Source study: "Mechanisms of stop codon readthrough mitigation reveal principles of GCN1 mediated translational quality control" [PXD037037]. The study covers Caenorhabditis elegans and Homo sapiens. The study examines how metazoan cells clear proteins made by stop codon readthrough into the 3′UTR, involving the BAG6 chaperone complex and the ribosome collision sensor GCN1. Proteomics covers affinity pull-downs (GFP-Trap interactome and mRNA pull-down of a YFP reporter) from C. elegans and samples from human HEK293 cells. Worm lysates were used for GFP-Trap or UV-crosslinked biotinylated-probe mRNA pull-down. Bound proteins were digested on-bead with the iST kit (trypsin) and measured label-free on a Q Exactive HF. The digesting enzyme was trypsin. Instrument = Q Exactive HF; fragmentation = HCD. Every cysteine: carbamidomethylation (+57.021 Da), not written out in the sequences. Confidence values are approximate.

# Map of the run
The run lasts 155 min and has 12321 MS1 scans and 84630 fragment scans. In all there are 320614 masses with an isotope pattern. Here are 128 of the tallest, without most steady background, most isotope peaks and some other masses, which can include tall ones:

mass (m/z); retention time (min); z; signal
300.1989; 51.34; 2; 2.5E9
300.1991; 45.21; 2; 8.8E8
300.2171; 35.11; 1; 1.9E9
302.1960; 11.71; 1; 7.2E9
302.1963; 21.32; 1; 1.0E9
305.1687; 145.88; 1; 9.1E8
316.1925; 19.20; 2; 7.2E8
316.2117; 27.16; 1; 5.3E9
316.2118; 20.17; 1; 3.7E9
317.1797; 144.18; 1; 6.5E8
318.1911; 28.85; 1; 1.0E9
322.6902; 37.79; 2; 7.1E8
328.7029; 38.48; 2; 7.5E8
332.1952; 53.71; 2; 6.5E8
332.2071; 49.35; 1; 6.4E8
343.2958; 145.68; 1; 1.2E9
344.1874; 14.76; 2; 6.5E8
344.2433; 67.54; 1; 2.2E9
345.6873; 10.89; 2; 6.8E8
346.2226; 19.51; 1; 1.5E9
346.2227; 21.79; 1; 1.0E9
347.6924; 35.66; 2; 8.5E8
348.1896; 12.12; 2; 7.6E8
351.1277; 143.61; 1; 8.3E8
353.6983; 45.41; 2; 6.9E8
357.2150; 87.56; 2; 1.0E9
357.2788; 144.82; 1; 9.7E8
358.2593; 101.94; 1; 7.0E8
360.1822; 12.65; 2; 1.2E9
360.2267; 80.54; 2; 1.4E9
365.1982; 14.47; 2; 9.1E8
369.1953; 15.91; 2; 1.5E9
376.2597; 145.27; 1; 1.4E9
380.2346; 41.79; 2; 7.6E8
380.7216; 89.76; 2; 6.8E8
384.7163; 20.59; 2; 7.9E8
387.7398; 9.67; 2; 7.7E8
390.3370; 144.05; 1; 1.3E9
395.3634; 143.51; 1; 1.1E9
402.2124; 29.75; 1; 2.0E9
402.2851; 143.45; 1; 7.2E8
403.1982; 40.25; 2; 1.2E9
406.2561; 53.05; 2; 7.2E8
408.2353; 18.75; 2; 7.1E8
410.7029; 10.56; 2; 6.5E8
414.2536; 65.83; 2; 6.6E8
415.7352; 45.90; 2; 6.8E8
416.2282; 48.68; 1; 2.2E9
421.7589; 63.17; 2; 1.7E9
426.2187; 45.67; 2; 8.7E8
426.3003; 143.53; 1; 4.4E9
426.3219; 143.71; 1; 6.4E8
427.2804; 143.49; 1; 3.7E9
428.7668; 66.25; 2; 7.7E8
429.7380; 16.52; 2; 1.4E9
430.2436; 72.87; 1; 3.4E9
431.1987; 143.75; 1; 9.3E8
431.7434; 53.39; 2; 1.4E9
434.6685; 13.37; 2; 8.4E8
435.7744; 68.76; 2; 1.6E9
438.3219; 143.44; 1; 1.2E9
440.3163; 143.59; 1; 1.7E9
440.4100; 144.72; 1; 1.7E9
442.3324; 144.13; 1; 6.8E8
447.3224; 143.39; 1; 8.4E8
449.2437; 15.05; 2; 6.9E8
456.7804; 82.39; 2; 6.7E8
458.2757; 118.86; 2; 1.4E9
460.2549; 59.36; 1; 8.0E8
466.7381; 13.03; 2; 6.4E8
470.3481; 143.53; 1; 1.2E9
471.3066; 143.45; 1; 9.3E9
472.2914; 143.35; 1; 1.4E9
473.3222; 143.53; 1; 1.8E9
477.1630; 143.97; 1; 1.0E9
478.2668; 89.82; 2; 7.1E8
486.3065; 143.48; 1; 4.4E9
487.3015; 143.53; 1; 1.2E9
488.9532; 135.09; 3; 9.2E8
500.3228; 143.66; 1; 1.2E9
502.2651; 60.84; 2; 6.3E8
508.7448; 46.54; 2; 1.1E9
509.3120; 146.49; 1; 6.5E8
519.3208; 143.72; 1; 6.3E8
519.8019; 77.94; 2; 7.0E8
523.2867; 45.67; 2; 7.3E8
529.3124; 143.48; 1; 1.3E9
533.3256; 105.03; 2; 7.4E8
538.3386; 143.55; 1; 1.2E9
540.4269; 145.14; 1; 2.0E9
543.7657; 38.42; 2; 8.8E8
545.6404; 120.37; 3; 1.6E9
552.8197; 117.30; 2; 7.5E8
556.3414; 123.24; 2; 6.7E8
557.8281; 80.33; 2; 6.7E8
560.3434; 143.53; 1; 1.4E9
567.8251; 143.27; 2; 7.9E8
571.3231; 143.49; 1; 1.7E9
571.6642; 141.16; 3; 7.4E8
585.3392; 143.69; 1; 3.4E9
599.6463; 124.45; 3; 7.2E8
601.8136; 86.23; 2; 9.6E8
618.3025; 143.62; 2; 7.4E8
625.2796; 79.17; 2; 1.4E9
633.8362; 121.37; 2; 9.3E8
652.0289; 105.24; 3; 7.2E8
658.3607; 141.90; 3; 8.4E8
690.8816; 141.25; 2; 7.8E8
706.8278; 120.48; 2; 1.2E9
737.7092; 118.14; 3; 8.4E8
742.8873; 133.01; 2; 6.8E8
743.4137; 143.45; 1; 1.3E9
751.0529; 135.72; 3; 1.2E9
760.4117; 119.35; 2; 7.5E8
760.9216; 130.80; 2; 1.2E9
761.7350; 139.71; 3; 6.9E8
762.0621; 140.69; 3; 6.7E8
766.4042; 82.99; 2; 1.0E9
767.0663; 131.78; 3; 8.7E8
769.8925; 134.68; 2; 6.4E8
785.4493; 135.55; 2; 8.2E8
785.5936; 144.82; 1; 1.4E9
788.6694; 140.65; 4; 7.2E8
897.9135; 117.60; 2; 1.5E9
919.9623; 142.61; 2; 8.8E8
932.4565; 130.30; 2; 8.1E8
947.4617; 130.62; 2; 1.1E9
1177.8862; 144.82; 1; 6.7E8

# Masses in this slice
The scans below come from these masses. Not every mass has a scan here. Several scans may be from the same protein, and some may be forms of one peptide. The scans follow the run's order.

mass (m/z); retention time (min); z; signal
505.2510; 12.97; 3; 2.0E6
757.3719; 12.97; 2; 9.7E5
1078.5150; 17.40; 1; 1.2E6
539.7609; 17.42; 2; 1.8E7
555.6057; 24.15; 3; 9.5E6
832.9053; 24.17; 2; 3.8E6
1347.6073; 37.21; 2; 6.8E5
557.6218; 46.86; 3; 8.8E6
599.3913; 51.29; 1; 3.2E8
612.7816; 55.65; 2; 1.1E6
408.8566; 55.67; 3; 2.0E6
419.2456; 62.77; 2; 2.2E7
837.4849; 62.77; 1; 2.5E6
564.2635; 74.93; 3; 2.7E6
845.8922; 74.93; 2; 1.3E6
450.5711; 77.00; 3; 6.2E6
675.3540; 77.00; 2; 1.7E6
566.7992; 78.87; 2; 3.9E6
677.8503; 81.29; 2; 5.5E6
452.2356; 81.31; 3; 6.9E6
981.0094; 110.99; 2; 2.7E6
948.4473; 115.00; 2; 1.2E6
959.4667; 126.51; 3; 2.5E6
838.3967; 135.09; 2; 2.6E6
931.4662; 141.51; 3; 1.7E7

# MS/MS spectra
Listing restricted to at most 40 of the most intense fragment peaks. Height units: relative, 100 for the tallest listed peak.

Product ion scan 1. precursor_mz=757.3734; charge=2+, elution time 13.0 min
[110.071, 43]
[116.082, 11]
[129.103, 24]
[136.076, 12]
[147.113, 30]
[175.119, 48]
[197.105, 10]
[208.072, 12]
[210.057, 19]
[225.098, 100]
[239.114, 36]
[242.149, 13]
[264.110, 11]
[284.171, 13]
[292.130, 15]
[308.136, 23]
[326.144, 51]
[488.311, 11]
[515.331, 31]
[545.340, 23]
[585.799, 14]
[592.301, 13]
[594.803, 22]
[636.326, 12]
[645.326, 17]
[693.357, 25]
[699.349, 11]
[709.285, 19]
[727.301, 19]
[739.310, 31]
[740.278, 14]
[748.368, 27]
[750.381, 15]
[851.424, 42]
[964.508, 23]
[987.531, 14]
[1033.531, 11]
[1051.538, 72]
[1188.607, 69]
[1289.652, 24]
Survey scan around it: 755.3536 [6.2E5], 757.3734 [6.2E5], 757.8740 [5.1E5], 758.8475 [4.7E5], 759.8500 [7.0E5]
Labelled peaks:
mz,ion
110.071,H immonium
175.119,y1
197.105,a2
225.098,b2
239.114,HT internal
308.136,b3-H2O
326.144,b3
585.799,y11-H2O++
592.301,y5
594.803,y11++
636.326,y12-H2O++
645.326,y12++
748.368,parent-H2O++
750.381,y7
851.424,y8
964.508,y9
1033.531,y10-H2O
1051.538,y10
1188.607,y11
1289.652,y12
Proposed sequence: SHTHSITSASTQTR, 99%

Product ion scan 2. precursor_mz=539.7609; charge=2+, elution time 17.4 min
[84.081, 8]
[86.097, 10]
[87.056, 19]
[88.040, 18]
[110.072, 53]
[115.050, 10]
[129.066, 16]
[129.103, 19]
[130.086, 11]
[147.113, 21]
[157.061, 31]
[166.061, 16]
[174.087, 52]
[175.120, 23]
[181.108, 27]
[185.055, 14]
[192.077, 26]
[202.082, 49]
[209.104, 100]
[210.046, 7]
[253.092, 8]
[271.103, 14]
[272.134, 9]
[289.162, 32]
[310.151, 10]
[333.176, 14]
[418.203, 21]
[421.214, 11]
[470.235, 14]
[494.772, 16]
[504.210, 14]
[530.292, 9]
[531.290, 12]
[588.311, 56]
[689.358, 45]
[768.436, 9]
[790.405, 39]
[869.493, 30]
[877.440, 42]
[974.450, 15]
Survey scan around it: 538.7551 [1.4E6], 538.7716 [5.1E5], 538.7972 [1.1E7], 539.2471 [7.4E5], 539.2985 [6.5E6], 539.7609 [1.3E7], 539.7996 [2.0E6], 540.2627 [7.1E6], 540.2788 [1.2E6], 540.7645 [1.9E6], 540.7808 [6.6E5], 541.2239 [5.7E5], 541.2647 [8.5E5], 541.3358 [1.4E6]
Labelled peaks:
mz,ion
86.097,L/I immonium
87.056,a1
174.087,a2
175.120,y1
185.055,b2-NH3
202.082,b2
271.103,b3-H2O
272.134,y2-NH3
289.162,y2
418.203,y3
531.290,y4
588.311,y5
689.358,y6
790.405,y7
877.440,y8
Proposed sequence: NSSTTGLENR, 99%

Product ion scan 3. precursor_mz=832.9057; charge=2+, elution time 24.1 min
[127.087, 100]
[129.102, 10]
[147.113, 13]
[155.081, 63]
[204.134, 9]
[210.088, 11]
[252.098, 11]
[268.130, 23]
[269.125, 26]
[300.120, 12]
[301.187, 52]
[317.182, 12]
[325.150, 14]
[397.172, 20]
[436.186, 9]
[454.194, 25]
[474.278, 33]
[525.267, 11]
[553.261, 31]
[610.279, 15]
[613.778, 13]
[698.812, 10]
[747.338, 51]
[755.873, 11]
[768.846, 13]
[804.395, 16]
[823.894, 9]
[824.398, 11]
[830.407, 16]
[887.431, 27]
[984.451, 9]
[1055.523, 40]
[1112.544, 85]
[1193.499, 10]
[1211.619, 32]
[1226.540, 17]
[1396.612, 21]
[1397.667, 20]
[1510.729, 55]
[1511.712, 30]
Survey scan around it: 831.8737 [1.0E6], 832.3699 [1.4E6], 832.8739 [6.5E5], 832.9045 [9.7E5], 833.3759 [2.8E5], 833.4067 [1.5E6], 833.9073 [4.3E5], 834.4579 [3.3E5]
Labelled peaks:
mz,ion
127.087,a2
129.102,y1-H2O
147.113,y1
155.081,b2
268.130,b3
300.120,P(ox)GE internal
325.150,b4
397.172,PP(ox)GE internal
436.186,b5-H2O
454.194,b5
474.278,y4
525.267,a6
553.261,b6
610.279,b7
755.873,y16++
804.395,y17++
823.894,parent-H2O++
824.398,parent-NH3++
830.407,y8
887.431,y9
1055.523,y11
1112.544,y12
1211.619,y13
1397.667,y15
1510.729,y16
Proposed sequence: GPP(ox)GEVGPAGPSGDNGRK, 90%

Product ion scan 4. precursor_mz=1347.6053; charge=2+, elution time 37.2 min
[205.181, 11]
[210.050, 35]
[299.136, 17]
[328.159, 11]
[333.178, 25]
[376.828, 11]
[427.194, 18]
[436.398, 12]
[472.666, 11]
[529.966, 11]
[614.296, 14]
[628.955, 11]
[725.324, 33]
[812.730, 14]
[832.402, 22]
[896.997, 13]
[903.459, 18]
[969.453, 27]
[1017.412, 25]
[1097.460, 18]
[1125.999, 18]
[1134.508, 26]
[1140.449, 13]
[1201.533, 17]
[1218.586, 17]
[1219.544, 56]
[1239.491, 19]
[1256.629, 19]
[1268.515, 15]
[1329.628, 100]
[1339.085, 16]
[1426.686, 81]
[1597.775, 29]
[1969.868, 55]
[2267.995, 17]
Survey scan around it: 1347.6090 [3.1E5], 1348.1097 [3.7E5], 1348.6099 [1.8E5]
Labelled peaks:
mz,ion
299.136,b4
333.178,y3
427.194,b5
725.324,b8
832.402,y9
903.459,y10
1097.460,b12
1125.999,y25-NH3++
1134.508,y25++
1256.629,y14
1268.515,b14
1339.085,parent-NH3++
1426.686,y16
1597.775,y18
1969.868,y22
2267.995,y25
Proposed sequence: GPSGQP(ox)GQP(ox)GSDGNP(ox)GPAGQAGQAGSVGEK, 40%

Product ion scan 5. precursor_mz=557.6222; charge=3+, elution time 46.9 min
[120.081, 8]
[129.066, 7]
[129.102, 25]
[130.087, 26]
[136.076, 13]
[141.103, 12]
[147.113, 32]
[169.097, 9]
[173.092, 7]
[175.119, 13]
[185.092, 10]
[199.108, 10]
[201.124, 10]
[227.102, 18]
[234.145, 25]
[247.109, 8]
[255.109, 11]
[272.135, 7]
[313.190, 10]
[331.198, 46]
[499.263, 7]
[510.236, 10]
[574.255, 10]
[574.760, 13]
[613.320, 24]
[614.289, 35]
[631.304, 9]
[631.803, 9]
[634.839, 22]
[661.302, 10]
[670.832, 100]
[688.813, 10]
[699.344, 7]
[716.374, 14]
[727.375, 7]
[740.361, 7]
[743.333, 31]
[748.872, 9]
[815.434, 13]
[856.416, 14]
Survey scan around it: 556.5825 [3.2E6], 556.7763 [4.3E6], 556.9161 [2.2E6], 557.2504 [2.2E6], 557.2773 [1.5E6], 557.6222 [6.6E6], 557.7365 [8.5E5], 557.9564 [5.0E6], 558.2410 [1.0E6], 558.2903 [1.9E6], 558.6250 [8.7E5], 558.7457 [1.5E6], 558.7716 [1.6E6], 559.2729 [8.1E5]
Labelled peaks:
mz,ion
129.102,y1-H2O
130.087,y1-NH3
147.113,y1
185.092,PS internal
234.145,y2
255.109,b2-NH3
272.135,b2
313.190,y3-H2O
331.198,y3
499.263,b4
613.320,b10++
614.289,b5
670.832,b11++
699.344,y6-NH3
716.374,y6
743.333,b6
815.434,y7
856.416,b7
Proposed sequence: DRINDELVNRDPSK, 99%

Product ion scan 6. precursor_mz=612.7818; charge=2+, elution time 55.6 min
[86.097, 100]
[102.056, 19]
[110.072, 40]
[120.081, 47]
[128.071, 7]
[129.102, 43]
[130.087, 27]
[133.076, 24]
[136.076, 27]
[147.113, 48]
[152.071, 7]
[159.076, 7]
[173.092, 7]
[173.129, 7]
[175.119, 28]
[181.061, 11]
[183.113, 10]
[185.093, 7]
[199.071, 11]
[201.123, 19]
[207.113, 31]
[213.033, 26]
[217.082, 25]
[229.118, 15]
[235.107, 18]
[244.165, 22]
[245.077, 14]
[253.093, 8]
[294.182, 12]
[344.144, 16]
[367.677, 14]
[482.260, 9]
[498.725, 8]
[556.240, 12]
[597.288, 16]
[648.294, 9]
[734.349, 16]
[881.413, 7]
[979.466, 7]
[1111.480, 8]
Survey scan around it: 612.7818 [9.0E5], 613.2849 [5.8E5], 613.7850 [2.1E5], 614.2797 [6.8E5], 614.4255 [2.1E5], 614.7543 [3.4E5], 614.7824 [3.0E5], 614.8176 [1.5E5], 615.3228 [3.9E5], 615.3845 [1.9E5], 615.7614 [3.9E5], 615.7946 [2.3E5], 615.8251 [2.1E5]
Labelled peaks:
mz,ion
86.097,L/I immonium
110.072,H immonium
120.081,F immonium
129.102,y1-H2O
130.087,y1-NH3
147.113,y1
201.123,a2
229.118,b2
253.093,HD internal
294.182,y2
344.144,b3
367.677,y6++
482.260,y4
498.725,y8++
556.240,y9++
597.288,y5
734.349,y6
881.413,y7
1111.480,y9
Proposed sequence: LDDFHDSTFK, 99%

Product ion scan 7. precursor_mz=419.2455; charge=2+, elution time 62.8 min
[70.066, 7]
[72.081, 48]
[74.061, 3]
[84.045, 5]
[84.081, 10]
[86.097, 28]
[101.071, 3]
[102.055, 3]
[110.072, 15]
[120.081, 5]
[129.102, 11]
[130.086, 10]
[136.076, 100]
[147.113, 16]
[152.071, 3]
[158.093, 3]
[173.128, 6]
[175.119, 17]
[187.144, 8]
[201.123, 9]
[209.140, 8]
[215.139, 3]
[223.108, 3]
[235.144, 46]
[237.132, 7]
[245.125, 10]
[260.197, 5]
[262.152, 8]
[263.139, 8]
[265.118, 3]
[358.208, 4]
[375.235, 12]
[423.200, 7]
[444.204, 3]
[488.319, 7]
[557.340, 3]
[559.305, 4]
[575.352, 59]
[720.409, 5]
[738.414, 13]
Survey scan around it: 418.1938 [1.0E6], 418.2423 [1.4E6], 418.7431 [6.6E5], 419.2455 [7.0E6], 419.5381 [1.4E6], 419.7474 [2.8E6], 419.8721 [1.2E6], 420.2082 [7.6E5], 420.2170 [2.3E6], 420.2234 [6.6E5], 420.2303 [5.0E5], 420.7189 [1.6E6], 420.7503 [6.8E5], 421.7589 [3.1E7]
Labelled peaks:
mz,ion
72.081,V immonium
86.097,L/I immonium
136.076,Y immonium
158.093,y1-NH3
173.128,SI-CO internal
175.119,y1
201.123,SI internal
235.144,a2
245.125,b2-H2O
262.152,y2
263.139,b2
358.208,y3-NH3
375.235,y3
488.319,y4
557.340,y5-H2O
575.352,y5
720.409,y6-H2O
738.414,y6
Proposed sequence: VYSIISR, 99%

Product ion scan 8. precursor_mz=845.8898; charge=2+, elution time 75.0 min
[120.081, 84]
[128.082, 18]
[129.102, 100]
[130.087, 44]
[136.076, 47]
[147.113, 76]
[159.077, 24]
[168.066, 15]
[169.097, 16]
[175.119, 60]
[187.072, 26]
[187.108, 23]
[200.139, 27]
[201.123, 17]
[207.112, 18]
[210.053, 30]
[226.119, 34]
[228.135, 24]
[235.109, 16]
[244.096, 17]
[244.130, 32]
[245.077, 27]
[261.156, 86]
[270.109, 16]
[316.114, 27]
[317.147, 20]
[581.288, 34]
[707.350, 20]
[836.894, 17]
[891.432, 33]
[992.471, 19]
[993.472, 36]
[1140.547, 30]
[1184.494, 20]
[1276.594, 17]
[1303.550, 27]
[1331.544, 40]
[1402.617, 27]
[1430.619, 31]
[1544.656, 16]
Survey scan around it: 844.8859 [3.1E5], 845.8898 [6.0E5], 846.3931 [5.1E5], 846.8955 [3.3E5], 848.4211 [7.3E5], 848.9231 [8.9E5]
Labelled peaks:
mz,ion
120.081,F immonium
129.102,y1-H2O
130.087,y1-NH3
136.076,Y immonium
147.113,y1
159.077,a2
187.072,b2
244.130,y2-NH3
261.156,y2
316.114,b3
581.288,y9++
1184.494,b10
1276.594,y10
1331.544,b11
1430.619,b12
1544.656,b13
Proposed sequence: EGEVN(deam)GRDYYFVNK, 95%

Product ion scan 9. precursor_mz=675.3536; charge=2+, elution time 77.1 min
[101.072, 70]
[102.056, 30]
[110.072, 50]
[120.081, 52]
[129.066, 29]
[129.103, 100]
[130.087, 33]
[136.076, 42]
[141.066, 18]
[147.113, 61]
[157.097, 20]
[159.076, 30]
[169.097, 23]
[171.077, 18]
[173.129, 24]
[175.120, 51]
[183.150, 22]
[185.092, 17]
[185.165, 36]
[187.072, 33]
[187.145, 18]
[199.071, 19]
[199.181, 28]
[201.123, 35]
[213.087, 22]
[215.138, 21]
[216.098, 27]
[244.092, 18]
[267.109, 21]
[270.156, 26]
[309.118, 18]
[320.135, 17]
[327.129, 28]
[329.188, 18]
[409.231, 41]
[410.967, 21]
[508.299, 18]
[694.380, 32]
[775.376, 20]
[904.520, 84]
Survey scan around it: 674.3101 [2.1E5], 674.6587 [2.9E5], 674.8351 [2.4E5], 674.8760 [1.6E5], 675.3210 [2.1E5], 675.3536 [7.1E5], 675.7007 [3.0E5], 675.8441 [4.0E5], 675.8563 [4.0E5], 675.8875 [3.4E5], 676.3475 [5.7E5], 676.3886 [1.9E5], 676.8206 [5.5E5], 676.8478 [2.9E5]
Labelled peaks:
mz,ion
101.072,Q immonium
102.056,a1
110.072,H immonium
199.071,b2-H2O
327.129,b3-H2O
409.231,y3
508.299,y4
694.380,y5
904.520,y7
Proposed sequence: ESQTPIWVPRH, 90%

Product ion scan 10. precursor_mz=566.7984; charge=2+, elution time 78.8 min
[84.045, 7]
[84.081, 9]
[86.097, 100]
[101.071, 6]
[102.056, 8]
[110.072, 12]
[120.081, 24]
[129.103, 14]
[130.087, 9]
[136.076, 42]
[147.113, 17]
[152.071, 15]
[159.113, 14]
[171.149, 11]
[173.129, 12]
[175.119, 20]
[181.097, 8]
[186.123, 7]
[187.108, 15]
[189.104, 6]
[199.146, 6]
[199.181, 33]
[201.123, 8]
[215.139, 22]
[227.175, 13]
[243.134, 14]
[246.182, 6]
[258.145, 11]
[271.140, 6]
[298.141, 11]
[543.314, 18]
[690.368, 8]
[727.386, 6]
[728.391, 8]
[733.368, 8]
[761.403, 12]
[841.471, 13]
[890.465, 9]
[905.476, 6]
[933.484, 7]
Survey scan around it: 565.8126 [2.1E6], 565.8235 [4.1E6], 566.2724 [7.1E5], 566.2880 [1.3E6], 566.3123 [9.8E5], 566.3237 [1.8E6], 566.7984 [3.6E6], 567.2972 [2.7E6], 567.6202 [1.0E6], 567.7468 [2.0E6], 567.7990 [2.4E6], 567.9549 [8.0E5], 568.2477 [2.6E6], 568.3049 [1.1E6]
Labelled peaks:
mz,ion
84.045,E-H2O immonium
84.081,K-NH3 immonium
86.097,L/I immonium
102.056,E immonium
120.081,F immonium
129.103,y1-H2O
130.087,y1-NH3
147.113,y1
215.139,a2
243.134,b2
246.182,y2
298.141,PEA internal
543.314,y5
890.465,y8
Proposed sequence: IEEAFPEAVK, 90%

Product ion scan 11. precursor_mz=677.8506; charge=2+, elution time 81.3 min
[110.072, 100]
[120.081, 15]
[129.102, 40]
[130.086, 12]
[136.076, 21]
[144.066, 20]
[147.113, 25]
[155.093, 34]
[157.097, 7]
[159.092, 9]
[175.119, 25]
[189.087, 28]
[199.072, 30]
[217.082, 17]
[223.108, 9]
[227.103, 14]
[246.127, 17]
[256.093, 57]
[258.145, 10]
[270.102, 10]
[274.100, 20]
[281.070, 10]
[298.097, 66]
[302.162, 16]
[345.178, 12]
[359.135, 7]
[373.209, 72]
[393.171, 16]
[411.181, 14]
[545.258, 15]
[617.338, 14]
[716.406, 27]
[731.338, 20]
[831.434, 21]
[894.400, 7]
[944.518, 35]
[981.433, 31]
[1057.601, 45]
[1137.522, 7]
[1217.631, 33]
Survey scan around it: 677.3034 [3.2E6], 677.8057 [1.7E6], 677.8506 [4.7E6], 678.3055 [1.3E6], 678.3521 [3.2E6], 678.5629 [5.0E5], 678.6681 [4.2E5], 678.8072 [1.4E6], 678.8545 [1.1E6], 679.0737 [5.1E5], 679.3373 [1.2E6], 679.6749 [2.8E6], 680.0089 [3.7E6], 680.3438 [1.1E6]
Labelled peaks:
mz,ion
110.072,H immonium
175.119,y1
270.102,a2
298.097,b2
393.171,b3-H2O
411.181,b3
617.338,y6
716.406,y7
831.434,y8
944.518,y9
1057.601,y10
1217.631,y11
Proposed sequence: HCILDVSGNAIR, 85% or HCILDVSANAVR, 10%
The fragments do not clearly separate these candidates.

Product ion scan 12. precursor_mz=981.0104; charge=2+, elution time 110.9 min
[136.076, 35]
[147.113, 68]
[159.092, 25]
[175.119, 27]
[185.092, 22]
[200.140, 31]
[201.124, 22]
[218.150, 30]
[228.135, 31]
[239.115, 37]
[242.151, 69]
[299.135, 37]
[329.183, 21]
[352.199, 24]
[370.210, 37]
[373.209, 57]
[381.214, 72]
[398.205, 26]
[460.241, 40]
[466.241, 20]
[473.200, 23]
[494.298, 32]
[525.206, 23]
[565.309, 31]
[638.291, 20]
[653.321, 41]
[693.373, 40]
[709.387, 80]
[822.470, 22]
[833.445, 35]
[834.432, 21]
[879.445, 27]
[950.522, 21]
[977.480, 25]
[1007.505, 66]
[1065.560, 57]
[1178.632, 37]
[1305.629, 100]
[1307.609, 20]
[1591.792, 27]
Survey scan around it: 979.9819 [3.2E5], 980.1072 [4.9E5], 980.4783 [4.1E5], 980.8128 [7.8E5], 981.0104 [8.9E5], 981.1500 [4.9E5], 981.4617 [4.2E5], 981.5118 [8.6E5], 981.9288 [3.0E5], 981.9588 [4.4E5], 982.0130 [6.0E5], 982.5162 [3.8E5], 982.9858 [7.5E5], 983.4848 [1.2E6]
Labelled peaks:
mz,ion
136.076,Y immonium
147.113,y1
200.140,y2-H2O
201.124,y2-NH3
218.150,y2
242.151,b3
329.183,QIS internal
352.199,b4-H2O
370.210,b4
381.214,y3
494.298,y4
638.291,b7-NH3
709.387,y6
822.470,y7
879.445,b9-NH3
950.522,y8
1065.560,y9
1178.632,y10
1591.792,y14
Proposed sequence: GAIQGNNQIDQISQIYAK, 99%

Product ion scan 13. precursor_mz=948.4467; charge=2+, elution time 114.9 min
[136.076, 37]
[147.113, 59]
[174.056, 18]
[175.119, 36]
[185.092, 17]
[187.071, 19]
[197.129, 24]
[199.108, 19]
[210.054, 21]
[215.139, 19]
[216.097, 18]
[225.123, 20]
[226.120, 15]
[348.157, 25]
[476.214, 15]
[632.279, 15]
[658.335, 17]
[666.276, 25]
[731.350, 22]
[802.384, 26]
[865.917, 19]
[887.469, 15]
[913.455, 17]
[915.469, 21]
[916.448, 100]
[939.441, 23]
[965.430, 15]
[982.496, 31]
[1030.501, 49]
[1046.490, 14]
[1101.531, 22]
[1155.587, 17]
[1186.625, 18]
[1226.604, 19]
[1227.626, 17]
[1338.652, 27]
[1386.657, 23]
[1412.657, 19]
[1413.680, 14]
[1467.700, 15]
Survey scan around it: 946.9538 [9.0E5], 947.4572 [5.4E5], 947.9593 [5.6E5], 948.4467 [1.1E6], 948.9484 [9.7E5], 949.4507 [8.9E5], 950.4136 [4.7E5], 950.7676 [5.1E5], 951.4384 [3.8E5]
Labelled peaks: no assignments
Proposed sequence: not identified

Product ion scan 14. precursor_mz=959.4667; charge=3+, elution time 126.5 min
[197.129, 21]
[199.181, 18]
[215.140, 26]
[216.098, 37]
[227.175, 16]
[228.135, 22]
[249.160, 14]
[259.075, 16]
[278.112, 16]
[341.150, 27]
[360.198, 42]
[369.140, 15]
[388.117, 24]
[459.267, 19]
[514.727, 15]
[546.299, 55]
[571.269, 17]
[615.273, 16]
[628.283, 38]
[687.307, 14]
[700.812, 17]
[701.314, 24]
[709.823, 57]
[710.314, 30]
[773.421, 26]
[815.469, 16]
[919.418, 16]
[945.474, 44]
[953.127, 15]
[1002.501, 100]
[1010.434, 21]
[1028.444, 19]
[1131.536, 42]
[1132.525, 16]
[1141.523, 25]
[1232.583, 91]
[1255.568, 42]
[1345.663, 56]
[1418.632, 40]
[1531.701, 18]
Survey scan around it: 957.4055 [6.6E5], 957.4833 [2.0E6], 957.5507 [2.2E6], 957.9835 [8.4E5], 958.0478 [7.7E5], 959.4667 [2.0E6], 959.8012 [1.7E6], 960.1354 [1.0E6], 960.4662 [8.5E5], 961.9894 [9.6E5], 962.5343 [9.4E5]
Labelled peaks:
mz,ion
197.129,IT-H2O internal
199.181,II-CO internal
215.140,IT internal
227.175,II internal
228.135,LN internal
278.112,NY internal
360.198,y3
459.267,y4
514.727,b9++
546.299,y5
571.269,b10++
628.283,b11++
700.812,b12-H2O++
701.314,b12-NH3++
709.823,b12++
773.421,y7
945.474,y9
1002.501,y10
1010.434,b9-H2O
1028.444,b9
1131.536,y11
1141.523,b10
1232.583,y12
1255.568,b11
1345.663,y13
1418.632,b12
1531.701,b13
Proposed sequence: EFATAHNEQLNYIITEGGDNISVGQR, 99%

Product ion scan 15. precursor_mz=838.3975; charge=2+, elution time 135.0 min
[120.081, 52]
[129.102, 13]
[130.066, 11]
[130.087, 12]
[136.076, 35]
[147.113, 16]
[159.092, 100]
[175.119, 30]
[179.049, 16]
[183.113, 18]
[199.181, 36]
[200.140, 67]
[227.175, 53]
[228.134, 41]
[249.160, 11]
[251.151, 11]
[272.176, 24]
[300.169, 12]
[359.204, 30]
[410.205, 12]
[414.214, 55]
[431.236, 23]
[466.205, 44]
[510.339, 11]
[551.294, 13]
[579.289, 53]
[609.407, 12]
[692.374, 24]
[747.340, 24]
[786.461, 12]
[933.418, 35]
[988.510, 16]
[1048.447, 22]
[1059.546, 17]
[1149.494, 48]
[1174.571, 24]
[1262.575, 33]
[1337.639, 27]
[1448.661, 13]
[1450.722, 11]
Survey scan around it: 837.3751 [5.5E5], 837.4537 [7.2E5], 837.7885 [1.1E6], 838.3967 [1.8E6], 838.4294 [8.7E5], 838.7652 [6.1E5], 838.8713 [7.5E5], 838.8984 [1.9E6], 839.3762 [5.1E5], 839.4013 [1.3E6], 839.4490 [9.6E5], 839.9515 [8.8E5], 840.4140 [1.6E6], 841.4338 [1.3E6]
Labelled peaks:
mz,ion
159.092,W immonium
175.119,y1
200.140,a2
228.134,b2
300.169,y3-NH3
414.214,b3
431.236,y4
747.340,y7
933.418,y8
1048.447,y9
1149.494,y10
1262.575,y11
1448.661,y12
Proposed sequence: NLWLTDWSNDNAAR, 99%

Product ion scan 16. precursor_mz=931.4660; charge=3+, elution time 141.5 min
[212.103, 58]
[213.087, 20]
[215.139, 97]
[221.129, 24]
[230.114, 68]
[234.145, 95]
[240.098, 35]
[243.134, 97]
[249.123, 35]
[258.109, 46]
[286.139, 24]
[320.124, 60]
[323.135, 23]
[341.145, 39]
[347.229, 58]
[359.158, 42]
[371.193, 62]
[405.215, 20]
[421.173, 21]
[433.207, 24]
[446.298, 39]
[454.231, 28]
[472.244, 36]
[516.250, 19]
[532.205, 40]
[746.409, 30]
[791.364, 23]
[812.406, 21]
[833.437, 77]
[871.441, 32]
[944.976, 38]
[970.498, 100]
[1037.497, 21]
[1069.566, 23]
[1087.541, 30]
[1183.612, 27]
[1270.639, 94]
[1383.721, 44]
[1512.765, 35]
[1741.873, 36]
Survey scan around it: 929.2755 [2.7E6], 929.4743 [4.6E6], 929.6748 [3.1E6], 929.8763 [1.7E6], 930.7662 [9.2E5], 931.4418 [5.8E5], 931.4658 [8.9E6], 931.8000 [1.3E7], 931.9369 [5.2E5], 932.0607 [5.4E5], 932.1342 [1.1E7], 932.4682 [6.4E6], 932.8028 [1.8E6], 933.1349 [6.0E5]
Labelled peaks:
mz,ion
212.103,QT-H2O internal
215.139,a2
221.129,TF-CO internal
230.114,QT internal
234.145,y2
240.098,EQ-H2O internal
243.134,b2
249.123,TF internal
258.109,EQ internal
286.139,GDL internal
320.124,FGD internal
341.145,EQT-H2O internal
347.229,y3
359.158,EQT internal
371.193,b3
421.173,TFGD internal
433.207,FGDL internal
446.298,y4
454.231,b4-H2O
472.244,b4
746.409,y7
791.364,b7
812.406,y15-NH3++
833.437,y8
871.441,y16++
944.976,y17++
970.498,y9
1069.566,y10
1087.541,y20++
1183.612,y11
1270.639,y12
1383.721,y13
1512.765,y14
1741.873,y16
Proposed sequence: IEQTFGDLFTQEISNVHSANDVLSK, 99%

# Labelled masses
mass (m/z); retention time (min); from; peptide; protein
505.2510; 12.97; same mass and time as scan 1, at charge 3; SHTHSITSASTQTR; mrp-4
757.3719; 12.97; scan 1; SHTHSITSASTQTR; mrp-4
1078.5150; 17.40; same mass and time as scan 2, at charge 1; NSSTTGLENR; dlg-1
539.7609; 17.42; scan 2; NSSTTGLENR; dlg-1
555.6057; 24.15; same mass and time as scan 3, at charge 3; GPP(ox)GEVGPAGPSGDNGRK; col-140
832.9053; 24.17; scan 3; GPP(ox)GEVGPAGPSGDNGRK; col-140
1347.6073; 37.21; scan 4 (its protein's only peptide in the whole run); GPSGQP(ox)GQP(ox)GSDGNP(ox)GPAGQAGQAGSVGEK (only a guess); bli-6, if the peptide is right (rests on one peptide)
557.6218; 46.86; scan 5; DRINDELVNRDPSK; dlg-1
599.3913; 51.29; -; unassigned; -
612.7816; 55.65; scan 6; LDDFHDSTFK; Endoplasmic reticulum lectin 1 (Q9NF22)
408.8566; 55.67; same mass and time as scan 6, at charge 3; LDDFHDSTFK; Endoplasmic reticulum lectin 1 (Q9NF22)
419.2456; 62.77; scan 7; VYSIISR; dlg-1
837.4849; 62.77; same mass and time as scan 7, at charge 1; VYSIISR; dlg-1
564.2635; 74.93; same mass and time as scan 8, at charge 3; EGEVN(deam)GRDYYFVNK; dlg-1
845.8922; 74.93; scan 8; EGEVN(deam)GRDYYFVNK; dlg-1
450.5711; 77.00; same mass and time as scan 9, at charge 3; ESQTPIWVPRH; dlg-1
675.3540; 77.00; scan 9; ESQTPIWVPRH; dlg-1
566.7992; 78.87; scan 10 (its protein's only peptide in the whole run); IEEAFPEAVK; far-8 (rests on one peptide)
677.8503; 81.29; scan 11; HCILDVSGNAIR; dlg-1
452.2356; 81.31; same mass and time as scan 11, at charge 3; HCILDVSGNAIR; dlg-1
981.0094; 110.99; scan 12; GAIQGNNQIDQISQIYAK; Endoplasmic reticulum lectin 1 (Q9NF22)
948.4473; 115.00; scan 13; unassigned; -
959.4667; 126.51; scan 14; EFATAHNEQLNYIITEGGDNISVGQR; mrp-4
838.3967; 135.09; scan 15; NLWLTDWSNDNAAR; mrp-4
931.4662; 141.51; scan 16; IEQTFGDLFTQEISNVHSANDVLSK; dlg-1

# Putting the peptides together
- Scans 1, 14 and 15: 3 peptides of Multidrug resistance-associated protein 1 (mrp-4, G5EFP3). These scans cover residues 968-981, 1029-1042 and 1451-1476 of its 1573 residues.
- Scans 2, 5, 7, 8, 9, 11 and 16: 7 peptides of Disks large homolog 1 (dlg-1, G5ECY0). These scans cover residues 709-718, 780-793, 807-820, 859-870 and 925-967 of its 967 residues.
- Scans 6 and 12: 2 peptides of Endoplasmic reticulum lectin 1 (CELE_Y105E8A.2, Q9NF22). These scans cover residues 268-277 and 406-423 of its 535 residues.